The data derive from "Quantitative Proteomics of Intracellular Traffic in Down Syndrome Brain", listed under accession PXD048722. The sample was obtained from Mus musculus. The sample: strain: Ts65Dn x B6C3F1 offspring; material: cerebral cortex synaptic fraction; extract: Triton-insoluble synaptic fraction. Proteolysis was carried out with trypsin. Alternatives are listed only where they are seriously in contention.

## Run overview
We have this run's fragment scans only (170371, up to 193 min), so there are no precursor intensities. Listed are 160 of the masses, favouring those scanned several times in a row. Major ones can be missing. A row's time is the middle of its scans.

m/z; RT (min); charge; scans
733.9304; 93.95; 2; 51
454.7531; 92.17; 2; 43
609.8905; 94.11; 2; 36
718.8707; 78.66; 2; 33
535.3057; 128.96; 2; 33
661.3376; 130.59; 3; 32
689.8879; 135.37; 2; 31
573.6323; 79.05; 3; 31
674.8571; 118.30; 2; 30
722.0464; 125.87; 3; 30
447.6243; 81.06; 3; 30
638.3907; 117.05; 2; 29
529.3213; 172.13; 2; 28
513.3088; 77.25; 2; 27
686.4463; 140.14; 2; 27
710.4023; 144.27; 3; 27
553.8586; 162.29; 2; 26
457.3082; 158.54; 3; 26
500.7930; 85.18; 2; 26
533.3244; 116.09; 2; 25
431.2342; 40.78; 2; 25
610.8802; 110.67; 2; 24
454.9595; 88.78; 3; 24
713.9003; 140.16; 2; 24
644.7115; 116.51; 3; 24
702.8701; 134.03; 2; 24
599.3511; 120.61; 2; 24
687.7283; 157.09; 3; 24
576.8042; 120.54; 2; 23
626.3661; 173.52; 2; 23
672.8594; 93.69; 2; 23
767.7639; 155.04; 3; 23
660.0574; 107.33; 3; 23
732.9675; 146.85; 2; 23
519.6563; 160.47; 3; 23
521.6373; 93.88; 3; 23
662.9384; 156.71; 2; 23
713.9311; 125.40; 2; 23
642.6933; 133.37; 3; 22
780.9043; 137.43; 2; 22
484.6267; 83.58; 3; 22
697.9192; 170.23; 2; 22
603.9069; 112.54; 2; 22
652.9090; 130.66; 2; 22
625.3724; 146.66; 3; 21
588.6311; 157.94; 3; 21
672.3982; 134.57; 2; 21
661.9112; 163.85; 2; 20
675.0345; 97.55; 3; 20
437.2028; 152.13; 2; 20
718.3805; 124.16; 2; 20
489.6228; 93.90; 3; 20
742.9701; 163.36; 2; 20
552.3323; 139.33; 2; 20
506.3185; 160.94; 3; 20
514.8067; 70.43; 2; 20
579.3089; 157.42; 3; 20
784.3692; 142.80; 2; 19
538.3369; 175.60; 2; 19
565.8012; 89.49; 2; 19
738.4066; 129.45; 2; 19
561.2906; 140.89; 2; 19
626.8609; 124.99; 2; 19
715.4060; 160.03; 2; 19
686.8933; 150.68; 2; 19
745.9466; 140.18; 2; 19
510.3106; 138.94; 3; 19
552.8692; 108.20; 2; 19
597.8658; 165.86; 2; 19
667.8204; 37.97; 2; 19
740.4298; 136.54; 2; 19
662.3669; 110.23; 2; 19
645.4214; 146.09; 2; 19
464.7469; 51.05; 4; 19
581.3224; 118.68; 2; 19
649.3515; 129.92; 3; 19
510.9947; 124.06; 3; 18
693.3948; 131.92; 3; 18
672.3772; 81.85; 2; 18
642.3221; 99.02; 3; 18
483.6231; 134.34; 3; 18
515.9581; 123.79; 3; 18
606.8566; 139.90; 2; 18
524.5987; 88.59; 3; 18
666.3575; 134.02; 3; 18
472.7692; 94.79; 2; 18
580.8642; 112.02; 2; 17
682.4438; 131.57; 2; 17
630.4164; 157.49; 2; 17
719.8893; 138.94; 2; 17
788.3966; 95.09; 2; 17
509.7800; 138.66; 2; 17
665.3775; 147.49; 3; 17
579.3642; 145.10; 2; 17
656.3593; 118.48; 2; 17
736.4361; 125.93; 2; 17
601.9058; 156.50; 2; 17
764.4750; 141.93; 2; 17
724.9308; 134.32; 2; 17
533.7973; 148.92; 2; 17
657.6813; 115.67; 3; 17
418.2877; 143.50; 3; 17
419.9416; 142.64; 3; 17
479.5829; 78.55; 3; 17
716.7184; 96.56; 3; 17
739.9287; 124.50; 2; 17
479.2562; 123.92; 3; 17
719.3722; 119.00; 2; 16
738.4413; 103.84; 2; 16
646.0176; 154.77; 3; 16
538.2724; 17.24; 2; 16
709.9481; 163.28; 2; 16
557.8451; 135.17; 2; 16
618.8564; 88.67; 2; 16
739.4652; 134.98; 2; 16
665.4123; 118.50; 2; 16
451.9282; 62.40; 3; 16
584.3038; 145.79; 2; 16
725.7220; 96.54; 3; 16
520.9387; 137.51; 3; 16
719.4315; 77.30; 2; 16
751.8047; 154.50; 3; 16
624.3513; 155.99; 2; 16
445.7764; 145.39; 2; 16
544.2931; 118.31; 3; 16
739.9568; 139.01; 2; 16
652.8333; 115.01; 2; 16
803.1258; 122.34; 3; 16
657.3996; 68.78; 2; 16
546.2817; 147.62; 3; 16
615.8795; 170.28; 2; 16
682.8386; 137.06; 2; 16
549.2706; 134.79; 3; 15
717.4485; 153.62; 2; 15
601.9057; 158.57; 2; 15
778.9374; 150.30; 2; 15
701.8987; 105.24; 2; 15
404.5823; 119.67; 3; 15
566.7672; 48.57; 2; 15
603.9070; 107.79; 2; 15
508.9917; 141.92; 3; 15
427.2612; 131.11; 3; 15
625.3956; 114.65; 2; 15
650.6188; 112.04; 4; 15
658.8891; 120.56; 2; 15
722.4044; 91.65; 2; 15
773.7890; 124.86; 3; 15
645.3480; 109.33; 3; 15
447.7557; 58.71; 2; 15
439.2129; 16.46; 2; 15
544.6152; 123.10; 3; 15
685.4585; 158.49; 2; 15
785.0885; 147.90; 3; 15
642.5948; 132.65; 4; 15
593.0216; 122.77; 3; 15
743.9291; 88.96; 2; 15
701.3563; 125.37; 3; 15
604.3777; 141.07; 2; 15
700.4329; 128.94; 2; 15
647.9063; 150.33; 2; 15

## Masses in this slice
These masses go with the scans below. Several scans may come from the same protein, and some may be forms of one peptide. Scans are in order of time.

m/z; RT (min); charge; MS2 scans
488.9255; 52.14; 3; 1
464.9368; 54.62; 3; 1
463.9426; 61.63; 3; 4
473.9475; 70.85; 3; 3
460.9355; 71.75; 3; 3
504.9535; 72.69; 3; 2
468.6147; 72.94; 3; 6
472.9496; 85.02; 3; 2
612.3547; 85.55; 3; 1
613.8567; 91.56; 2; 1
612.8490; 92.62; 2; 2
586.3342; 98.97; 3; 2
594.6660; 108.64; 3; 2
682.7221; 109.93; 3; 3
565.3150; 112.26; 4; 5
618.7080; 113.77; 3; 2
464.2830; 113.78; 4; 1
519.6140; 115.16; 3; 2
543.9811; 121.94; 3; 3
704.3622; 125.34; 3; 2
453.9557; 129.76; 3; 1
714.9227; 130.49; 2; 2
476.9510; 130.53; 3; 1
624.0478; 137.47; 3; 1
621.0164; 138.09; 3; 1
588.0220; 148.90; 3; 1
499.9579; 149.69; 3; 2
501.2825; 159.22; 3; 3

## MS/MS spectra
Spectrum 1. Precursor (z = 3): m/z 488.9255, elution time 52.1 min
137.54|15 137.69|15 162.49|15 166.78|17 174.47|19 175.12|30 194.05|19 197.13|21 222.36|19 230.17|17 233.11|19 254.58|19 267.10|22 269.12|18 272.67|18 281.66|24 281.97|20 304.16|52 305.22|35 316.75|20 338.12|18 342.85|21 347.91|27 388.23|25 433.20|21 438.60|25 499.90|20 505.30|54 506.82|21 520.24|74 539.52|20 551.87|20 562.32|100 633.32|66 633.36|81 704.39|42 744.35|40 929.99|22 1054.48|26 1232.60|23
Best candidate: [TMTpro]-AEGAAQLSEER
Probability correct: 99%
Alternatives: none
Source protein: Bcl-2-like protein 13 (Bcl2l13, P59017)
Peak assignments: y1 175.12, y2 304.16, y3 433.20, y4 520.24, y5 633.32, b2 505.30, b3 562.32, b4 633.36, b5 704.39, y6-NH3 744.35, cleaved tag 305.22

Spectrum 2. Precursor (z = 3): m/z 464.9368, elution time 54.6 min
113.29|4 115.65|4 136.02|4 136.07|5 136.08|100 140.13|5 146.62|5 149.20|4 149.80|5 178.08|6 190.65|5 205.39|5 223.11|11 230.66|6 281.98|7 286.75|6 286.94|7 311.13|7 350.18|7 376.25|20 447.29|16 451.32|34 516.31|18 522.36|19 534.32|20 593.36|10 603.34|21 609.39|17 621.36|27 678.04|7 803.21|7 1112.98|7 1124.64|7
Best candidate: [TMTpro]-AASSYSAK[TMTpro]
Probability correct: 99%
Alternatives: none
Source protein: Valine--tRNA ligase (Vars1, Q9Z1Q9)
Peak assignments: y1 451.32, y2 522.36, y3 609.39, b1 376.25, b2 447.29, b3 534.32, b4 621.36, b3-H2O 516.31, b4-H2O 603.34, a4 593.36, immonium Y 136.08

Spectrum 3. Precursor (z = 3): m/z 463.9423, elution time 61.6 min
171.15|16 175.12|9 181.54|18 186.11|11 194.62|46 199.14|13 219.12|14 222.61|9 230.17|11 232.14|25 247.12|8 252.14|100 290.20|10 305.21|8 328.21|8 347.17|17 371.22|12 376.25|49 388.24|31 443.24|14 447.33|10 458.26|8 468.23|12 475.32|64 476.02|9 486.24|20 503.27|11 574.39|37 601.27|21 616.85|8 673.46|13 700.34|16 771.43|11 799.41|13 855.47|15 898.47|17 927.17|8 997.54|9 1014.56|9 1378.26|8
Best candidate: [TMTpro]-AVVVVDDRGR
Probability correct: 99%
Alternatives: none
Source protein: Paraspeckle component 1 (Pspc1, Q8R326)
Peak assignments: y1 175.12, y2 232.14, y3 388.24, y3++ 194.62, y4 503.27, y4++ 252.14, y8++ 458.26, b1 376.25, b2 475.32, b3 574.39, b4 673.46, y3-NH3 371.22, y3-NH3++ 186.11, y4-NH3 486.24, y5-NH3 601.27, y6-NH3 700.34, y7-NH3 799.41, y8-NH3 898.47, y9-NH3 997.54, a2 447.33, internal VV-CO 171.15, internal VV 199.14, cleaved tag 305.21

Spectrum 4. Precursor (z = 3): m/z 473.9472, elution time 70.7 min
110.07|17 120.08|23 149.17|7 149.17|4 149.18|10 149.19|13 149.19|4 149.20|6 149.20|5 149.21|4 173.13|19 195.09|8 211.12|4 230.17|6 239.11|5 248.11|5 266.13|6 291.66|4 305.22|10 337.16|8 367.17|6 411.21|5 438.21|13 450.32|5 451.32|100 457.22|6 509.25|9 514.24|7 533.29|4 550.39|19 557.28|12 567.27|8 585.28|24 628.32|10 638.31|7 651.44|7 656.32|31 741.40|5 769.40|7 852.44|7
Best candidate: FATHGAALTVK[TMTpro]
Probability correct: 99%
Alternatives: none
Source protein: Paraspeckle component 1 (Pspc1, Q8R326)
Peak assignments: y1 451.32, y2 550.39, y3 651.44, b4 457.22, b5 514.24, b6 585.28, b7 656.32, b8 769.40, b6-H2O 567.27, b7-H2O 638.31, b9-H2O 852.44, a6 557.28, a7 628.32, a8 741.40, internal HG 195.09, internal TH-CO 211.12, internal TH 239.11, internal HGA 266.13, internal HGAA 337.16, internal ATHG 367.17, immonium H 110.07, immonium F 120.08, cleaved tag 305.22

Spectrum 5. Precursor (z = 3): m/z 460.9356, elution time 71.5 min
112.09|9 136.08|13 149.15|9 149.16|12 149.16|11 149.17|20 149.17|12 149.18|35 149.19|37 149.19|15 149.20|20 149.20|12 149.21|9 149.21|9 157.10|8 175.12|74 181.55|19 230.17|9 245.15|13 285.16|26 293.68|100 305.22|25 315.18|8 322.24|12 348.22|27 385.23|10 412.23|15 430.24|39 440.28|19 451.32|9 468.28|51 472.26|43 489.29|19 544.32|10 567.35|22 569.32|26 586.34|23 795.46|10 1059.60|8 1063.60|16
Best candidate: [TMTpro]-YVLDPSARR
Probability correct: 99%
Alternatives: none
Source protein: Valine--tRNA ligase (Vars1, Q9Z1Q9)
Peak assignments: y1 175.12, y4 489.29, y4++ 245.15, y5 586.34, y5++ 293.68, b1 468.28, b2 567.35, b4 795.46, y3-NH3 385.23, y4-NH3 472.26, y5-NH3 569.32, y5-NH3++ 285.16, a1 440.28, internal SAR 315.18, internal PSAR 412.23, immonium R-NH3 112.09, immonium Y 136.08, cleaved tag 305.22

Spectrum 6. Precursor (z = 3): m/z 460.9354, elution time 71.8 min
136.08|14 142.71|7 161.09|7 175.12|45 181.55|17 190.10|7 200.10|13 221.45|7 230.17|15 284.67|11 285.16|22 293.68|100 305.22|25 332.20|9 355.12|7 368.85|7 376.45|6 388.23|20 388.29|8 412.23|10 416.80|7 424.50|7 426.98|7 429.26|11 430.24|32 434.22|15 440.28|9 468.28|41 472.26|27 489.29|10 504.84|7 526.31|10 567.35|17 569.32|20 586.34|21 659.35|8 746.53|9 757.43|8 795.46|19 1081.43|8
Same precursor as scan 5 and at about the same time. Recurring here: scan 5's b1, b2, b4, y1, y4, y5 and y5++.
Best candidate: [TMTpro]-YVLDPSARR
Probability correct: 99%
Alternatives: none
Source protein: Valine--tRNA ligase (Vars1, Q9Z1Q9)
Peak assignments: y1 175.12, y4 489.29, y5 586.34, y5++ 293.68, b1 468.28, b2 567.35, b4 795.46, y4-NH3 472.26, y5-NH3 569.32, y5-H2O++ 284.67, y5-NH3++ 285.16, a1 440.28, internal PSAR 412.23, immonium Y 136.08, cleaved tag 305.22

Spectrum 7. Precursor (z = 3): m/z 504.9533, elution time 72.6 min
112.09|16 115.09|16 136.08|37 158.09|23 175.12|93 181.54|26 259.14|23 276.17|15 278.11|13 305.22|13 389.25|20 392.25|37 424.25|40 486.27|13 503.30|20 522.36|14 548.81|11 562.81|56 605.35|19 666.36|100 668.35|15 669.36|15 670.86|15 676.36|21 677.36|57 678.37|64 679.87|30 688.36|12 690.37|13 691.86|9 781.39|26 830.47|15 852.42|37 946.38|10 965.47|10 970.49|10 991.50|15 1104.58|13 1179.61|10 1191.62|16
Best candidate: [TMTpro]-SLRADYNLTR
Probability correct: 99%
Alternatives: none
Source protein: Valine--tRNA ligase (Vars1, Q9Z1Q9)
Peak assignments: y1 175.12, y2 276.17, y3 389.25, y4 503.30, y5 666.36, y6 781.39, y7 852.42, b1 392.25, b5++ 424.25, b7++ 562.81, y1-NH3 158.09, y2-NH3 259.14, y4-NH3 486.27, y8-NH3 991.50, y9-NH3 1104.58, b5-NH3 830.47, internal YN 278.11, immonium R-NH3 112.09, immonium Y 136.08, cleaved tag 305.22

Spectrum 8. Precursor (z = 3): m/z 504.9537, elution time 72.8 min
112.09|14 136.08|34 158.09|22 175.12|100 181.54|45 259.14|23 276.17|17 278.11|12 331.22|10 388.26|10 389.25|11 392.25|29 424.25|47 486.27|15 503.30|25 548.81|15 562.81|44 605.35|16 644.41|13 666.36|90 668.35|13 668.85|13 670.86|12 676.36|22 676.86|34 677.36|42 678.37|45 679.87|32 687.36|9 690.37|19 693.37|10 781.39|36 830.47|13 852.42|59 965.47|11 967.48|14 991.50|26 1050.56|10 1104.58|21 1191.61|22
The same precursor as scan 7 and at about the same time. The peaks in common include that scan's b7++, y1, y2, y3, y4, y5, y6 and y7.
Best candidate: [TMTpro]-SLRADYNLTR
Probability correct: 99%
Alternatives: none
Source protein: Valine--tRNA ligase (Vars1, Q9Z1Q9)
Peak assignments: y1 175.12, y2 276.17, y3 389.25, y4 503.30, y5 666.36, y6 781.39, y7 852.42, b1 392.25, b3++ 331.22, b5++ 424.25, b7++ 562.81, y1-NH3 158.09, y2-NH3 259.14, y4-NH3 486.27, y8-NH3 991.50, y9-NH3 1104.58, b3-NH3 644.41, b5-NH3 830.47, internal YN 278.11, immonium R-NH3 112.09, immonium Y 136.08

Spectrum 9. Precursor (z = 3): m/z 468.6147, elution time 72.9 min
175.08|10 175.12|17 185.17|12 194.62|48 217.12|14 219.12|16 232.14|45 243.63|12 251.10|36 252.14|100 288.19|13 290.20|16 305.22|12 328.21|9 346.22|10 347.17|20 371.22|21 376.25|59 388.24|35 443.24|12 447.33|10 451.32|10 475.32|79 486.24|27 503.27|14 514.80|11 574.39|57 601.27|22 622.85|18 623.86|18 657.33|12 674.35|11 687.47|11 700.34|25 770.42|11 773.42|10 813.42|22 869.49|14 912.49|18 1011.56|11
Best candidate: [TMTpro]-AVVIVDDRGR
Probability correct: 99%
Alternatives: none
Source protein: Splicing factor, proline- and glutamine-rich (Sfpq, Q8VIJ6) (or a close relative)
Peak assignments: y1 175.12, y2 232.14, y3 388.24, y3++ 194.62, y4 503.27, y4++ 252.14, y9++ 514.80, b1 376.25, b2 475.32, b3 574.39, b4 687.47, y3-NH3 371.22, y4-NH3 486.24, y4-NH3++ 243.63, y5-NH3 601.27, y6-NH3 700.34, y7-NH3 813.42, y8-NH3 912.49, y9-NH3 1011.56, a2 447.33, cleaved tag 305.22

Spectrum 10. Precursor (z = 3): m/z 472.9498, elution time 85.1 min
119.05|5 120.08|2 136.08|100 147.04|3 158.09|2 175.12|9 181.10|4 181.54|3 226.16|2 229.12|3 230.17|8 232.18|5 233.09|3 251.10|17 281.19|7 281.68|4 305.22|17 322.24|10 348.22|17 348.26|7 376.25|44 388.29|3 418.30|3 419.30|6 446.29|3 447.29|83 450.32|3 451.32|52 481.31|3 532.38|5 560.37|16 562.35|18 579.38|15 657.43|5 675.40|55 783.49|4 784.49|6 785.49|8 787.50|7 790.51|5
Best candidate: [TMTpro]-AAIDYQK[TMTpro]
Probability correct: 99%
Alternatives: none
Source protein: S-adenosylmethionine synthase isoform type-2 (Mat2a, Q3THS6)
Peak assignments: y1 451.32, y1++ 226.16, y2 579.38, b1 376.25, b2 447.29, b3 560.37, b4 675.40, y2-NH3 562.35, y2-NH3++ 281.68, a1 348.26, a2 419.30, a3 532.38, internal ID 229.12, immonium Y 136.08, cleaved tag 305.22

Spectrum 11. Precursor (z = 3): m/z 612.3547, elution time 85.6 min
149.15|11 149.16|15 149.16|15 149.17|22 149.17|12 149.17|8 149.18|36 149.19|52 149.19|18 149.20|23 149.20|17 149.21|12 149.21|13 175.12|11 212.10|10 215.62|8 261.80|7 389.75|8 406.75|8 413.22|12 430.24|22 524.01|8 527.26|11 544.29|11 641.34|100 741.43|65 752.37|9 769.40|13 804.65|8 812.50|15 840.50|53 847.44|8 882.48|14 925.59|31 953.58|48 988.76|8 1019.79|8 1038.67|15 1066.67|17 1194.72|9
Best candidate: ILRQTEVLLQPNPSAR
Probability correct: 99%
Alternatives: none
Source protein: Endophilin-B2 (Sh3glb2, Q8R3V5)
Peak assignments: y1 175.12, y4 430.24, y4++ 215.62, y5 544.29, y6 641.34, y7 769.40, y8 882.48, b6 741.43, b7 840.50, b8 953.58, b9 1066.67, b10 1194.72, y4-NH3 413.22, y5-NH3 527.26, y7-NH3 752.37, a7 812.50, a8 925.59, a9 1038.67, internal PN 212.10

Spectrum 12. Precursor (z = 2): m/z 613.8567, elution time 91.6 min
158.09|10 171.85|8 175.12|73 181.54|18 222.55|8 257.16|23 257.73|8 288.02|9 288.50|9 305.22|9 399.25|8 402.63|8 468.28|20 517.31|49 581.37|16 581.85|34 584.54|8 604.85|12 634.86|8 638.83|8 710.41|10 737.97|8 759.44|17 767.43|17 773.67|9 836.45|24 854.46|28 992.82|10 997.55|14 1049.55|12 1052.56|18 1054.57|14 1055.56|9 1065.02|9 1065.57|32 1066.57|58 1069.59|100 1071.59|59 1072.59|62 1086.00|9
Best candidate: [TMTpro]-YLEGSVVR
Probability correct: 99%
Alternatives: none
Source protein: Sushi domain-containing protein 2 (Susd2, Q9DBX3)
Peak assignments: y1 175.12, y5 517.31, y7 759.44, b1 468.28, b2 581.37, b3 710.41, b4 767.43, b5 854.46, y1-NH3 158.09, y2-NH3 257.16, b5-H2O 836.45, precursor-H2O++ 604.85, cleaved tag 305.22

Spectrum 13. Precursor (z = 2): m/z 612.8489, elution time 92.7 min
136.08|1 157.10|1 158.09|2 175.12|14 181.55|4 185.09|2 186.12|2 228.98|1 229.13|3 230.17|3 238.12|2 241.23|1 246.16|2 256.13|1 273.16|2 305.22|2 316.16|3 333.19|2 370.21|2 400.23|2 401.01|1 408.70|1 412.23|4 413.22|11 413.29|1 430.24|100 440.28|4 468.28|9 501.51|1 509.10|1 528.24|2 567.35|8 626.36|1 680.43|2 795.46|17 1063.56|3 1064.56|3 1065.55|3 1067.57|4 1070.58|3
Against scan 6, the neutral mass is about 156.10 Da lighter. The peaks in common include scan 6's b1, b2, b4 and y1. Shifted by that mass: scan 6's y4 to 333.19 (y3 here), y5 to 430.24 (y4 here).
Best candidate: [TMTpro]-YVLDPSAR
Probability correct: 99%
Alternatives: none
Source protein: Valine--tRNA ligase (Vars1, Q9Z1Q9)
Peak assignments: y1 175.12, y2 246.16, y3 333.19, y4 430.24, b1 468.28, b2 567.35, b3 680.43, b4 795.46, y1-NH3 158.09, y2-NH3 229.13, y3-NH3 316.16, y4-H2O 412.23, y4-NH3 413.22, y5-NH3 528.24, y7-H2O++ 370.21, a1 440.28, internal PS-CO 157.10, internal PS 185.09, internal PSA-H2O 238.12, internal PSA 256.13, immonium Y 136.08, cleaved tag 305.22

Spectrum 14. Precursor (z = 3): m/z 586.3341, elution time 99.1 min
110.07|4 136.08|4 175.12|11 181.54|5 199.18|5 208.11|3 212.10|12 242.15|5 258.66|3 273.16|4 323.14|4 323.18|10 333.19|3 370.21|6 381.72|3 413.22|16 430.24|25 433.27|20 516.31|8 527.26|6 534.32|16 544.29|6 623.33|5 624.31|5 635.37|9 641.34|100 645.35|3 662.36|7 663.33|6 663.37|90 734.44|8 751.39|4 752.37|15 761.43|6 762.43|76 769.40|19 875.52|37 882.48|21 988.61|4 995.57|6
Against scan 11, this peptide measures about 78.06 Da lighter. Shared peaks include that scan's y1, y4, y5, y6, y7 and y8. Moved by the same mass: that scan's b6 to 663.37 (b3 here), b7 to 762.43 (b4 here), b8 to 875.52 (b5 here), b9 to 988.61 (b6 here).
Best candidate: [TMTpro]-QTEVLLQPNPSAR
Probability correct: 99%
Alternatives: none
Source protein: Endophilin-B2 (Sh3glb2, Q8R3V5)
Peak assignments: y1 175.12, y3 333.19, y4 430.24, y5 544.29, y6 641.34, y7 769.40, y8 882.48, y9 995.57, b1 433.27, b2 534.32, b3 663.37, b4 762.43, b5 875.52, b6 988.61, y4-NH3 413.22, y5-NH3 527.26, y6-H2O 623.33, y6-NH3 624.31, y7-H2O 751.39, y7-NH3 752.37, b2-H2O 516.31, b3-H2O 645.35, a3 635.37, a4 734.44, internal PN 212.10, internal LQ 242.15

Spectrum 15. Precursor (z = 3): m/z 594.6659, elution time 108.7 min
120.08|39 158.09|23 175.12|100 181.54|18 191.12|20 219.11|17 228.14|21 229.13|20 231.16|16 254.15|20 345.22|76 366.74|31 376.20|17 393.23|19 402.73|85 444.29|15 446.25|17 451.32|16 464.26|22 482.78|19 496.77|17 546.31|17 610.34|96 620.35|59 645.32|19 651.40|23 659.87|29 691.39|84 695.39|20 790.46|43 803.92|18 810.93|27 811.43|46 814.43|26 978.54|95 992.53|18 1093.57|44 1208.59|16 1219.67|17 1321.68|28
Best candidate: [TMTpro]-RLDDSTVAGVAFAR
Probability correct: 99%
Alternatives: none
Source protein: Brefeldin A-inhibited guanine nucleotide-exchange protein 3 (Arfgef3, Q3UGY8)
Peak assignments: y1 175.12, y3 393.23, y4 464.26, y6 620.35, y7 691.39, y8 790.46, y10 978.54, y11 1093.57, y12 1208.59, y13 1321.68, b1++ 231.16, b3++ 345.22, b4++ 402.73, b5++ 446.25, b6 992.53, b6++ 496.77, b7++ 546.31, b9 1219.67, b9++ 610.34, b10++ 659.87, b11++ 695.39, y1-NH3 158.09, y2-NH3 229.13, y3-NH3 376.20, internal AF-CO 191.12, internal AF 219.11, internal VAG 228.14, immonium F 120.08

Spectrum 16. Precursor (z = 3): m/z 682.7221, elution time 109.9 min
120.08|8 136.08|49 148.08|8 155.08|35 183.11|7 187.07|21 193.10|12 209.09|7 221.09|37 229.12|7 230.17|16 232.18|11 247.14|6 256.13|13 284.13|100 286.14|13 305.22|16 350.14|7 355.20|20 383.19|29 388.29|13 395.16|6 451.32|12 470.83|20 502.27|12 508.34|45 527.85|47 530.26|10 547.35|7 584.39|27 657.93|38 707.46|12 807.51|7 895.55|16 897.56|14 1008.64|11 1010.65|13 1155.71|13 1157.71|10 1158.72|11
Best candidate: YGEPGEVFINK[TMTpro]GK[TMTpro]
Probability correct: 99%
Alternatives: none
Source protein: Splicing factor, proline- and glutamine-rich (Sfpq, Q8VIJ6)
Peak assignments: y1 451.32, y2 508.34, y3++ 470.83, y4++ 527.85, y5++ 584.39, y6++ 657.93, y7++ 707.46, b2 221.09, b3 350.14, a2 193.10, internal PG 155.08, internal GE 187.07, internal EV 229.12, internal VF 247.14, internal GEP 284.13, internal GEV 286.14, internal PGEV 383.19, internal PGEVF 530.26, internal NK[TMTpro] 547.35, internal FINK[TMTpro] 807.51, immonium F 120.08, immonium Y 136.08, cleaved tag 305.22

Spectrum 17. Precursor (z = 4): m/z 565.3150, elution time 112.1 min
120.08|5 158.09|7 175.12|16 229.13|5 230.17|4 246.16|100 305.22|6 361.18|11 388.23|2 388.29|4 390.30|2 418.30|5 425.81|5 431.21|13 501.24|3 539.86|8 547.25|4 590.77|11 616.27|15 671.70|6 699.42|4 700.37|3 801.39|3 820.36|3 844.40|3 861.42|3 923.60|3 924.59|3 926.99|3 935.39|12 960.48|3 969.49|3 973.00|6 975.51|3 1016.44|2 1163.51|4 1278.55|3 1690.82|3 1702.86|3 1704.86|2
Best candidate: [TMTpro]-LK[TMTpro]IDFGDSARADDAR
Probability correct: 99%
Alternatives: none
Source protein: Guanine nucleotide-binding protein G(i) subunit alpha-1 (Gnai1, B2RSH2)
Peak assignments: y1 175.12, y2 246.16, y3 361.18, y5 547.25, y8 861.42, y8++ 431.21, y11++ 590.77, b1 418.30, b2++ 425.81, b4++ 539.86, b7++ 699.42, b13+++ 671.70, y1-NH3 158.09, y2-NH3 229.13, y8-NH3 844.40, y10-NH3 1016.44, y11-NH3 1163.51, y12-NH3 1278.55, a1 390.30, immonium F 120.08, cleaved tag 305.22

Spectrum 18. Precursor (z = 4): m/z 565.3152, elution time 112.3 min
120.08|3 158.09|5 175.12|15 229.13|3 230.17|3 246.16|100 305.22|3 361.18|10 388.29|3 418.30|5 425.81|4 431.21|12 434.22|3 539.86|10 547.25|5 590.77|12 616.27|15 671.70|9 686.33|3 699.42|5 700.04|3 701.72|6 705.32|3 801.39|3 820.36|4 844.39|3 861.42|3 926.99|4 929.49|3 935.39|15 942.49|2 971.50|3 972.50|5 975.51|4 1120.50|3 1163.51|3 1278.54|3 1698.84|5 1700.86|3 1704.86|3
Same precursor as scan 17 and at about the same time. Shared peaks include that scan's b13+++, y1, y2, y3, y5, y8, y8++ and y11++.
Best candidate: [TMTpro]-LK[TMTpro]IDFGDSARADDAR
Probability correct: 99%
Alternatives: none
Source protein: Guanine nucleotide-binding protein G(i) subunit alpha-1 (Gnai1, B2RSH2)
Peak assignments: y1 175.12, y2 246.16, y3 361.18, y5 547.25, y8 861.42, y8++ 431.21, y11++ 590.77, b1 418.30, b2++ 425.81, b4++ 539.86, b7++ 699.42, b13+++ 671.70, y1-NH3 158.09, y2-NH3 229.13, y6-NH3 686.33, y8-NH3 844.39, y11-NH3 1163.51, y12-NH3 1278.54, immonium F 120.08, cleaved tag 305.22

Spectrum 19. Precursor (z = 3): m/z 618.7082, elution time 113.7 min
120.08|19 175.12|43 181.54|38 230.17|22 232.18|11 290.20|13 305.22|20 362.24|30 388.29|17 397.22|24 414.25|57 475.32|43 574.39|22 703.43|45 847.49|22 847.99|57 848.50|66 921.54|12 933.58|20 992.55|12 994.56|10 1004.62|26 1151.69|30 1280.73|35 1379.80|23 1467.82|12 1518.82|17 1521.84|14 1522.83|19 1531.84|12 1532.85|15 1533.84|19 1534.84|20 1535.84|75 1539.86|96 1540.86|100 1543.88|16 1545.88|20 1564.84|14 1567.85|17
Best candidate: [TMTpro]-GIVEFASK[TMTpro]PAAR
Probability correct: 99%
Alternatives: none
Source protein: Splicing factor, proline- and glutamine-rich (Sfpq, Q8VIJ6)
Peak assignments: y1 175.12, y4 414.25, y6 933.58, y7 1004.62, y8 1151.69, y9 1280.73, y10 1379.80, b1 362.24, b2 475.32, b3 574.39, b4 703.43, b6 921.54, y4-NH3 397.22, immonium F 120.08, cleaved tag 305.22

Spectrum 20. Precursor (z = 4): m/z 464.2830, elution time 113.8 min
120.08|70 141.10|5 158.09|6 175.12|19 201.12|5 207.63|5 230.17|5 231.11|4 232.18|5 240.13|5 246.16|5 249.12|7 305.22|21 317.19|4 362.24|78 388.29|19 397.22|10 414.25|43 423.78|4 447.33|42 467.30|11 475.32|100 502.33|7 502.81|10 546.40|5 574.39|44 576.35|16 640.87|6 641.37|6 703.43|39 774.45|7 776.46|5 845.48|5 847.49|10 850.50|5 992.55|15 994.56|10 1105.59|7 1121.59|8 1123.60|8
Same neutral mass as scan 19, at another charge and at about the same time. Shared peaks include scan 19's b1, b2, b3, b4, y1 and y4.
Best candidate: [TMTpro]-GIVEFASK[TMTpro]PAAR
Probability correct: 99%
Alternatives: none
Source protein: Splicing factor, proline- and glutamine-rich (Sfpq, Q8VIJ6)
Peak assignments: y1 175.12, y2 246.16, y3 317.19, y4 414.25, y4++ 207.63, y5++ 423.78, y6++ 467.30, y7++ 502.81, y8++ 576.35, y9++ 640.87, b1 362.24, b2 475.32, b3 574.39, b4 703.43, b5 850.50, y1-NH3 158.09, y4-NH3 397.22, a2 447.33, a3 546.40, internal PAA 240.13, immonium F 120.08, cleaved tag 305.22, y9++ isotope 641.37

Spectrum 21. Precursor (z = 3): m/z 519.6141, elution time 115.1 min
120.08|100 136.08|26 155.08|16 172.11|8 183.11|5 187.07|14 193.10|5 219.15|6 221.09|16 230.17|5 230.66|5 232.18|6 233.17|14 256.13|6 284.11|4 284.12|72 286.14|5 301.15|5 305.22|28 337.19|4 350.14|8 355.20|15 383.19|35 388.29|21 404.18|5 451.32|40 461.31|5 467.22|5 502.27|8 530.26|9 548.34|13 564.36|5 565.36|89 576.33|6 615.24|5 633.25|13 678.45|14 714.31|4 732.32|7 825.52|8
Relative to scan 16, the neutral mass is about 489.32 Da lighter. Shared peaks include that scan's b2, b3 and y1.
Best candidate: YGEPGEVFINK[TMTpro]
Probability correct: 99%
Alternatives: none
Source protein: Splicing factor, proline- and glutamine-rich (Sfpq, Q8VIJ6)
Peak assignments: y1 451.32, y2 565.36, y3 678.45, y4 825.52, b2 221.09, b3 350.14, b6 633.25, b7 732.32, y2-NH3 548.34, b6-H2O 615.24, b7-H2O 714.31, a2 193.10, internal PG 155.08, internal GE 187.07, internal GEP 284.12, internal GEV 286.14, internal PGEV 383.19, internal PGEVF 530.26, immonium F 120.08, immonium Y 136.08, cleaved tag 305.22

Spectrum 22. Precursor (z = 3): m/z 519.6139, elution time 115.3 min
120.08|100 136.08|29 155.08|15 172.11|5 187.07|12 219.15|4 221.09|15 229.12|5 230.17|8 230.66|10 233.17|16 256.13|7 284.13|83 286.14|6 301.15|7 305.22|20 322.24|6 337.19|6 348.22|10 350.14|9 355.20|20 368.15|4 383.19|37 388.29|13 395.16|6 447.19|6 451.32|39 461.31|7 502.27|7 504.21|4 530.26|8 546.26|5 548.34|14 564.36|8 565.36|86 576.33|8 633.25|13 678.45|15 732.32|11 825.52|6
Same precursor as scan 21 and at about the same time. Recurring here: that scan's b2, b3, b6, b7, y1, y2, y3 and y4.
Best candidate: YGEPGEVFINK[TMTpro]
Probability correct: 99%
Alternatives: none
Source protein: Splicing factor, proline- and glutamine-rich (Sfpq, Q8VIJ6)
Peak assignments: y1 451.32, y2 565.36, y3 678.45, y4 825.52, b2 221.09, b3 350.14, b4 447.19, b5 504.21, b6 633.25, b7 732.32, y2-NH3 548.34, internal PG 155.08, internal GE 187.07, internal EV 229.12, internal GEP 284.13, internal GEV 286.14, internal PGEV 383.19, internal PGEVF 530.26, immonium F 120.08, immonium Y 136.08, cleaved tag 305.22

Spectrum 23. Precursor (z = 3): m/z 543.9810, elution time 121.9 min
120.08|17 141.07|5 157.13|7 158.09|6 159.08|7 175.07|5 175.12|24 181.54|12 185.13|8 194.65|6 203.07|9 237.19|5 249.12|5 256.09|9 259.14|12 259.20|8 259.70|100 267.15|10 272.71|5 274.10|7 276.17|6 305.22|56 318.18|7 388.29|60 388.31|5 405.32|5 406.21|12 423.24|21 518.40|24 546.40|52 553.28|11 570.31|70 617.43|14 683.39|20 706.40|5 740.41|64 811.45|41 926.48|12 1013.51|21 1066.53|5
Best candidate: [TMTpro]-KLASDAGIFFTR
Probability correct: 65%
Alternatives: K[TMTpro]LASDAGIFFTR, probability 30%
Localization is not certain.
Source protein: Endophilin-B2 (Sh3glb2, Q8R3V5)
Peak assignments (top candidate): y1 175.12, y2 276.17, y3 423.24, y4 570.31, y5 683.39, y6 740.41, y7 811.45, y8 926.48, y9 1013.51, b2 546.40, b3 617.43, y1-NH3 158.09, y2-NH3 259.14, y3-NH3 406.21, y4-NH3 553.28, y10-H2O 1066.53, a1 405.32, a2 518.40, internal AS-H2O 141.07, internal LA-CO 157.13, internal AS 159.08, internal SD-CO 175.07, internal LA 185.13, internal SD 203.07, internal FT 249.12, internal ASD-H2O 256.09, internal ASD 274.10, internal GIF 318.18, immonium F 120.08, cleaved tag 305.22

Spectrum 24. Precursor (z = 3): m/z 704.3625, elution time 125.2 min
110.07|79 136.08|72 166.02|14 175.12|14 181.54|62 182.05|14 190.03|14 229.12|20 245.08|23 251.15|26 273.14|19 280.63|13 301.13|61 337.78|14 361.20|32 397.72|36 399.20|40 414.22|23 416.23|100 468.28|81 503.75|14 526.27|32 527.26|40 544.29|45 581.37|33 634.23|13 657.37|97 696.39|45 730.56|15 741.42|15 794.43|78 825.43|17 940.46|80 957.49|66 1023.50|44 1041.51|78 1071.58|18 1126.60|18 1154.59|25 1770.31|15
Best candidate: [TMTpro]-YLDEDTIYHLQPSGR
Probability correct: 99%
Alternatives: none
Source protein: S-adenosylmethionine synthase isoform type-2 (Mat2a, Q3THS6)
Peak assignments: y1 175.12, y4 416.23, y5 544.29, y6 657.37, y7 794.43, y7++ 397.72, y8 957.49, b1 468.28, b2 581.37, b3 696.39, b4 825.43, b5 940.46, b6 1041.51, b7 1154.59, y4-NH3 399.20, y5-H2O 526.27, y5-NH3 527.26, b6-H2O 1023.50, a7 1126.60, internal LD 229.12, internal DE 245.08, internal HL 251.15, internal YH-CO 273.14, internal YH 301.13, internal IYH 414.22, immonium H 110.07, immonium Y 136.08

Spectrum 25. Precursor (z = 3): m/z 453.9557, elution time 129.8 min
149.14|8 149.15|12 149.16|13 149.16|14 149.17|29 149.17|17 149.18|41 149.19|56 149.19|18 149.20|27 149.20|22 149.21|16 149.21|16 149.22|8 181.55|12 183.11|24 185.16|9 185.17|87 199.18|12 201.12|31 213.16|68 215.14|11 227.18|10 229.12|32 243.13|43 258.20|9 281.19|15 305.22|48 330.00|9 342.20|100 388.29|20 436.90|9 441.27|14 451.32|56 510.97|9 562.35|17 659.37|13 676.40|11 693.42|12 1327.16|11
Best candidate: VLEVLLNQK[TMTpro]
Probability correct: 99%
Alternatives: none
Source protein: Sushi domain-containing protein 2 (Susd2, Q9DBX3)
Peak assignments: y1 451.32, y3 693.42, b2 213.16, b3 342.20, b4 441.27, y2-NH3 562.35, y3-NH3 676.40, a2 185.17, cleaved tag 305.22

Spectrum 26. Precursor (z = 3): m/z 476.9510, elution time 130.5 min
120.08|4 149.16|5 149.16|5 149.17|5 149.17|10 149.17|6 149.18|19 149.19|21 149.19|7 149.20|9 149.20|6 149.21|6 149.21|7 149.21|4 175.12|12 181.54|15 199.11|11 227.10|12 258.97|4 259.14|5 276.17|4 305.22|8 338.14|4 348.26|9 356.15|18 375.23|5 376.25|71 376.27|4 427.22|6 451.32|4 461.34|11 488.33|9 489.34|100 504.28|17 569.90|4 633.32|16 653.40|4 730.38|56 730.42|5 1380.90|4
Best candidate: [TMTpro]-AIPLPEEVTR
Probability correct: 99%
Alternatives: none
Source protein: Elongation factor-like GTPase 1 (Efl1, Q8C0D5)
Peak assignments: y1 175.12, y2 276.17, y3 375.23, y4 504.28, y5 633.32, y6 730.38, b1 376.25, b2 489.34, y2-NH3 259.14, a1 348.26, a2 461.34, internal PE-CO 199.11, internal PE 227.10, internal PEE-H2O 338.14, internal PEE 356.15, cleaved tag 305.22

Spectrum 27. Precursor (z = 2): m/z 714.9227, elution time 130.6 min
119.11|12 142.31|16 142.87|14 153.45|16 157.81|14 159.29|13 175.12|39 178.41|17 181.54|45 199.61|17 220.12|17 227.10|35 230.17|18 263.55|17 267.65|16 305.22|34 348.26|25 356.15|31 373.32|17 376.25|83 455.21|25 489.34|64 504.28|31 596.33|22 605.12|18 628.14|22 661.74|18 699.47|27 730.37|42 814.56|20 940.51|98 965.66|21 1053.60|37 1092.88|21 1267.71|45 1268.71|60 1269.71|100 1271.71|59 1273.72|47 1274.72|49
Same neutral mass as scan 26, at another charge and at about the same time. Shared peaks include that scan's b1, b2, y1, y4 and y6.
Best candidate: [TMTpro]-AIPLPEEVTR
Probability correct: 99%
Alternatives: none
Source protein: Elongation factor-like GTPase 1 (Efl1, Q8C0D5)
Peak assignments: y1 175.12, y4 504.28, y6 730.37, y8 940.51, y9 1053.60, b1 376.25, b2 489.34, b4 699.47, a1 348.26, internal PEE 356.15, internal PEEV 455.21, cleaved tag 305.22

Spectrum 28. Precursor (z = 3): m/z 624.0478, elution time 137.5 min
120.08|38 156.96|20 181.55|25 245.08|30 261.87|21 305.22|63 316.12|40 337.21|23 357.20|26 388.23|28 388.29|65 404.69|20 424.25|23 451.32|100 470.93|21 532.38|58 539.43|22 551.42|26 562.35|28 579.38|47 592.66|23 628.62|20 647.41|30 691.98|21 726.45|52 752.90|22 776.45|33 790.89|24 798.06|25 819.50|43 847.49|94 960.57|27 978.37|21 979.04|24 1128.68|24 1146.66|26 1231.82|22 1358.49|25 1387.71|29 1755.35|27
Best candidate: K[TMTpro]VDEAIALFQK[TMTpro]
Probability correct: 99%
Alternatives: none
Source protein: Valine--tRNA ligase (Vars1, Q9Z1Q9)
Peak assignments: y1 451.32, y2 579.38, y3 726.45, b2 532.38, b3 647.41, b4 776.45, b5 847.49, b5++ 424.25, b6 960.57, y2-NH3 562.35, a5 819.50, internal DEA 316.12, immonium F 120.08, cleaved tag 305.22

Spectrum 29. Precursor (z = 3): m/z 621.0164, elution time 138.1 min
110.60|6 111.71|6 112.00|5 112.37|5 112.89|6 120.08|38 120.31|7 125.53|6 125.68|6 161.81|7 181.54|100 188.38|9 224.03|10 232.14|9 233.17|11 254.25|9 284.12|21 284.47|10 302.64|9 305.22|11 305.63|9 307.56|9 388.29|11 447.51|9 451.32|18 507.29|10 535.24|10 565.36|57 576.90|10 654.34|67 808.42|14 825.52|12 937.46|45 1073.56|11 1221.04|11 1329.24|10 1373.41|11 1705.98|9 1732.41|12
Compared with scan 21, this peptide measures about 304.21 Da heavier. The peaks in common include that scan's y1, y2 and y4. Shifted by that mass: scan 21's b3 to 654.34, b6 to 937.46.
Best candidate: [TMTpro]-YGEPGEVFINK[TMTpro]
Probability correct: 99%
Alternatives: none
Source protein: Splicing factor, proline- and glutamine-rich (Sfpq, Q8VIJ6)
Peak assignments: y1 451.32, y2 565.36, y4 825.52, b3 654.34, b5 808.42, b6 937.46, b2-H2O 507.29, internal GEP 284.12, immonium F 120.08, cleaved tag 305.22

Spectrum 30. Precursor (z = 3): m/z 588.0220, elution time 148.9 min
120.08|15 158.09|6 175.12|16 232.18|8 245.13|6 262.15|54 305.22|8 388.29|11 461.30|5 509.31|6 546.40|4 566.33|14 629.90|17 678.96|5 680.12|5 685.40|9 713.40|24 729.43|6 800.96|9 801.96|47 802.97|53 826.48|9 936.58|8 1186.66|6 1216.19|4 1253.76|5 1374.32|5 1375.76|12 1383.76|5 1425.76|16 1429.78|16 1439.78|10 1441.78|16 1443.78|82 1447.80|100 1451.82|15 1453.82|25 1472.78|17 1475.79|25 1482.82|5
Best candidate: [TMTpro]-GFGFIK[TMTpro]LESR
Probability correct: 99%
Alternatives: none
Source protein: Splicing factor, proline- and glutamine-rich (Sfpq, Q8VIJ6)
Peak assignments: y1 175.12, y2 262.15, y5 936.58, y8 1253.76, b2 509.31, b3 566.33, b4 713.40, b5 826.48, b6++ 629.90, y1-NH3 158.09, y2-NH3 245.13, a4 685.40, immonium F 120.08, cleaved tag 305.22

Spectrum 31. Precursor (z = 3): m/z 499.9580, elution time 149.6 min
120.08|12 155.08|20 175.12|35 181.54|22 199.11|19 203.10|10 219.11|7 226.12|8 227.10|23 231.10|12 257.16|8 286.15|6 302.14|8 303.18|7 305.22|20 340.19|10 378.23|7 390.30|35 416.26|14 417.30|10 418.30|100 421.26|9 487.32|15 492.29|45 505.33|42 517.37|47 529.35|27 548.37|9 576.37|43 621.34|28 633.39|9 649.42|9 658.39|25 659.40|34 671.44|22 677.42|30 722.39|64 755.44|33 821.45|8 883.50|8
Best candidate: [TMTpro]-LSATVTEAFVR
Probability correct: 99%
Alternatives: none
Source protein: Valine--tRNA ligase (Vars1, Q9Z1Q9)
Peak assignments: y1 175.12, y3 421.26, y4 492.29, y5 621.34, y6 722.39, y7 821.45, b1 418.30, b2 505.33, b3 576.37, b4 677.42, y2-NH3 257.16, b2-H2O 487.32, b4-H2O 659.40, a1 390.30, a3 548.37, a4 649.42, internal TE-CO 203.10, internal AF 219.11, internal TE 231.10, internal TEA 302.14, immonium F 120.08, cleaved tag 305.22
Likely also present: [TMTpro]-IVPGAPELLQR (3+, m/z 499.64): y2 303.18, y3 416.26, b2 517.37, y4 529.35, y5 658.39, b4 671.44, y6 755.44, y8 883.50

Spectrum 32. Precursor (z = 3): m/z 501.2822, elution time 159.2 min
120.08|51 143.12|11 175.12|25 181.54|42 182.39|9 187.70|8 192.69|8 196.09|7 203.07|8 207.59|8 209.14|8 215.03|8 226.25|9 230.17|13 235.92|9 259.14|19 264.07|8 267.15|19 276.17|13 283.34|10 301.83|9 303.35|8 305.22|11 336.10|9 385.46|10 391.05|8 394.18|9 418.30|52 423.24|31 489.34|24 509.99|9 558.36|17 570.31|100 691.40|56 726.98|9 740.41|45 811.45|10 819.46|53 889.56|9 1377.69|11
Best candidate: [TMTpro]-LASDAGIFFTR
Probability correct: 99%
Alternatives: none
Source protein: Endophilin-B2 (Sh3glb2, Q8R3V5)
Peak assignments: y1 175.12, y2 276.17, y3 423.24, y4 570.31, y6 740.41, y7 811.45, b1 418.30, b2 489.34, b4 691.40, b6 819.46, y2-NH3 259.14, b3-H2O 558.36, internal SD 203.07, immonium F 120.08, cleaved tag 305.22

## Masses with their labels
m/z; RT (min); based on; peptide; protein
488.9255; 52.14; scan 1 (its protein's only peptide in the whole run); [TMTpro]-AEGAAQLSEER; Bcl2l13 (rests on one peptide)
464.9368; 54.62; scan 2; [TMTpro]-AASSYSAK[TMTpro]; Vars1
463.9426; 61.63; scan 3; [TMTpro]-AVVVVDDRGR; Pspc1
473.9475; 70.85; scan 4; FATHGAALTVK[TMTpro]; Pspc1
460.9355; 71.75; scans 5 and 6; [TMTpro]-YVLDPSARR; Vars1
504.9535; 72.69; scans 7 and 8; [TMTpro]-SLRADYNLTR; Vars1
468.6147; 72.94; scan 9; [TMTpro]-AVVIVDDRGR; Sfpq (or a close relative)
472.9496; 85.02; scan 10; [TMTpro]-AAIDYQK[TMTpro]; Mat2a
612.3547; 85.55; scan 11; ILRQTEVLLQPNPSAR; Sh3glb2
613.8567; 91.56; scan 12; [TMTpro]-YLEGSVVR; Susd2
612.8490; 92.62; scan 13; [TMTpro]-YVLDPSAR; Vars1
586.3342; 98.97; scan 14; [TMTpro]-QTEVLLQPNPSAR; Sh3glb2
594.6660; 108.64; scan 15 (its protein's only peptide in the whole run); [TMTpro]-RLDDSTVAGVAFAR; Arfgef3 (rests on one peptide)
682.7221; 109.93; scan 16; YGEPGEVFINK[TMTpro]GK[TMTpro]; Sfpq
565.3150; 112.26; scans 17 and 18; [TMTpro]-LK[TMTpro]IDFGDSARADDAR; Gnai1
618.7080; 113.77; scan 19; [TMTpro]-GIVEFASK[TMTpro]PAAR; Sfpq
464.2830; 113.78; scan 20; [TMTpro]-GIVEFASK[TMTpro]PAAR; Sfpq
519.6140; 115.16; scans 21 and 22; YGEPGEVFINK[TMTpro]; Sfpq
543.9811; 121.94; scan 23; [TMTpro]-KLASDAGIFFTR (site uncertain); Sh3glb2
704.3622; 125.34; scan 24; [TMTpro]-YLDEDTIYHLQPSGR; Mat2a
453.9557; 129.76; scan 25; VLEVLLNQK[TMTpro]; Susd2
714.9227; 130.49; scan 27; [TMTpro]-AIPLPEEVTR; Efl1
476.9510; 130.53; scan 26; [TMTpro]-AIPLPEEVTR; Efl1
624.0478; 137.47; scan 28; K[TMTpro]VDEAIALFQK[TMTpro]; Vars1
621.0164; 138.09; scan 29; [TMTpro]-YGEPGEVFINK[TMTpro]; Sfpq
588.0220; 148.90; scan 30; [TMTpro]-GFGFIK[TMTpro]LESR; Sfpq
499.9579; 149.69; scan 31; [TMTpro]-LSATVTEAFVR; Vars1
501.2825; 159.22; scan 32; [TMTpro]-LASDAGIFFTR; Sh3glb2

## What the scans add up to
- Scans 2, 5, 6, 7, 8, 13, 28 and 31: 6 peptides of Valine--tRNA ligase (Vars1, Q9Z1Q9). These scans cover residues 174-182, 450-460, 1119-1128, 1222-1229 and 1251-1261 of its 1263 residues.
- Scans 3 and 4: 2 peptides of Paraspeckle component 1 (Pspc1, Q8R326). These scans cover residues 150-160 and 184-193 of its 523 residues.
- Scans 9, 16, 19, 20, 21, 22, 29 and 30: 5 peptides of Splicing factor, proline- and glutamine-rich (Sfpq, Q8VIJ6). These scans cover residues 312-334, 392-401 and 406-417 of its 699 residues. 1 of the peptides could also come from a close relative.
- Scans 10 and 24: 2 peptides of S-adenosylmethionine synthase isoform type-2 (Mat2a, Q3THS6). These scans cover residues 75-81 and 235-249 of its 395 residues.
- Scans 11, 14, 23 and 32: 4 peptides of Endophilin-B2 (Sh3glb2, Q8R3V5). These scans cover residues 7-18 and 56-71 of its 400 residues.
- Scans 12 and 25: 2 peptides of Sushi domain-containing protein 2 (Susd2, Q9DBX3). These scans cover residues 523-531 and 738-745 of its 820 residues.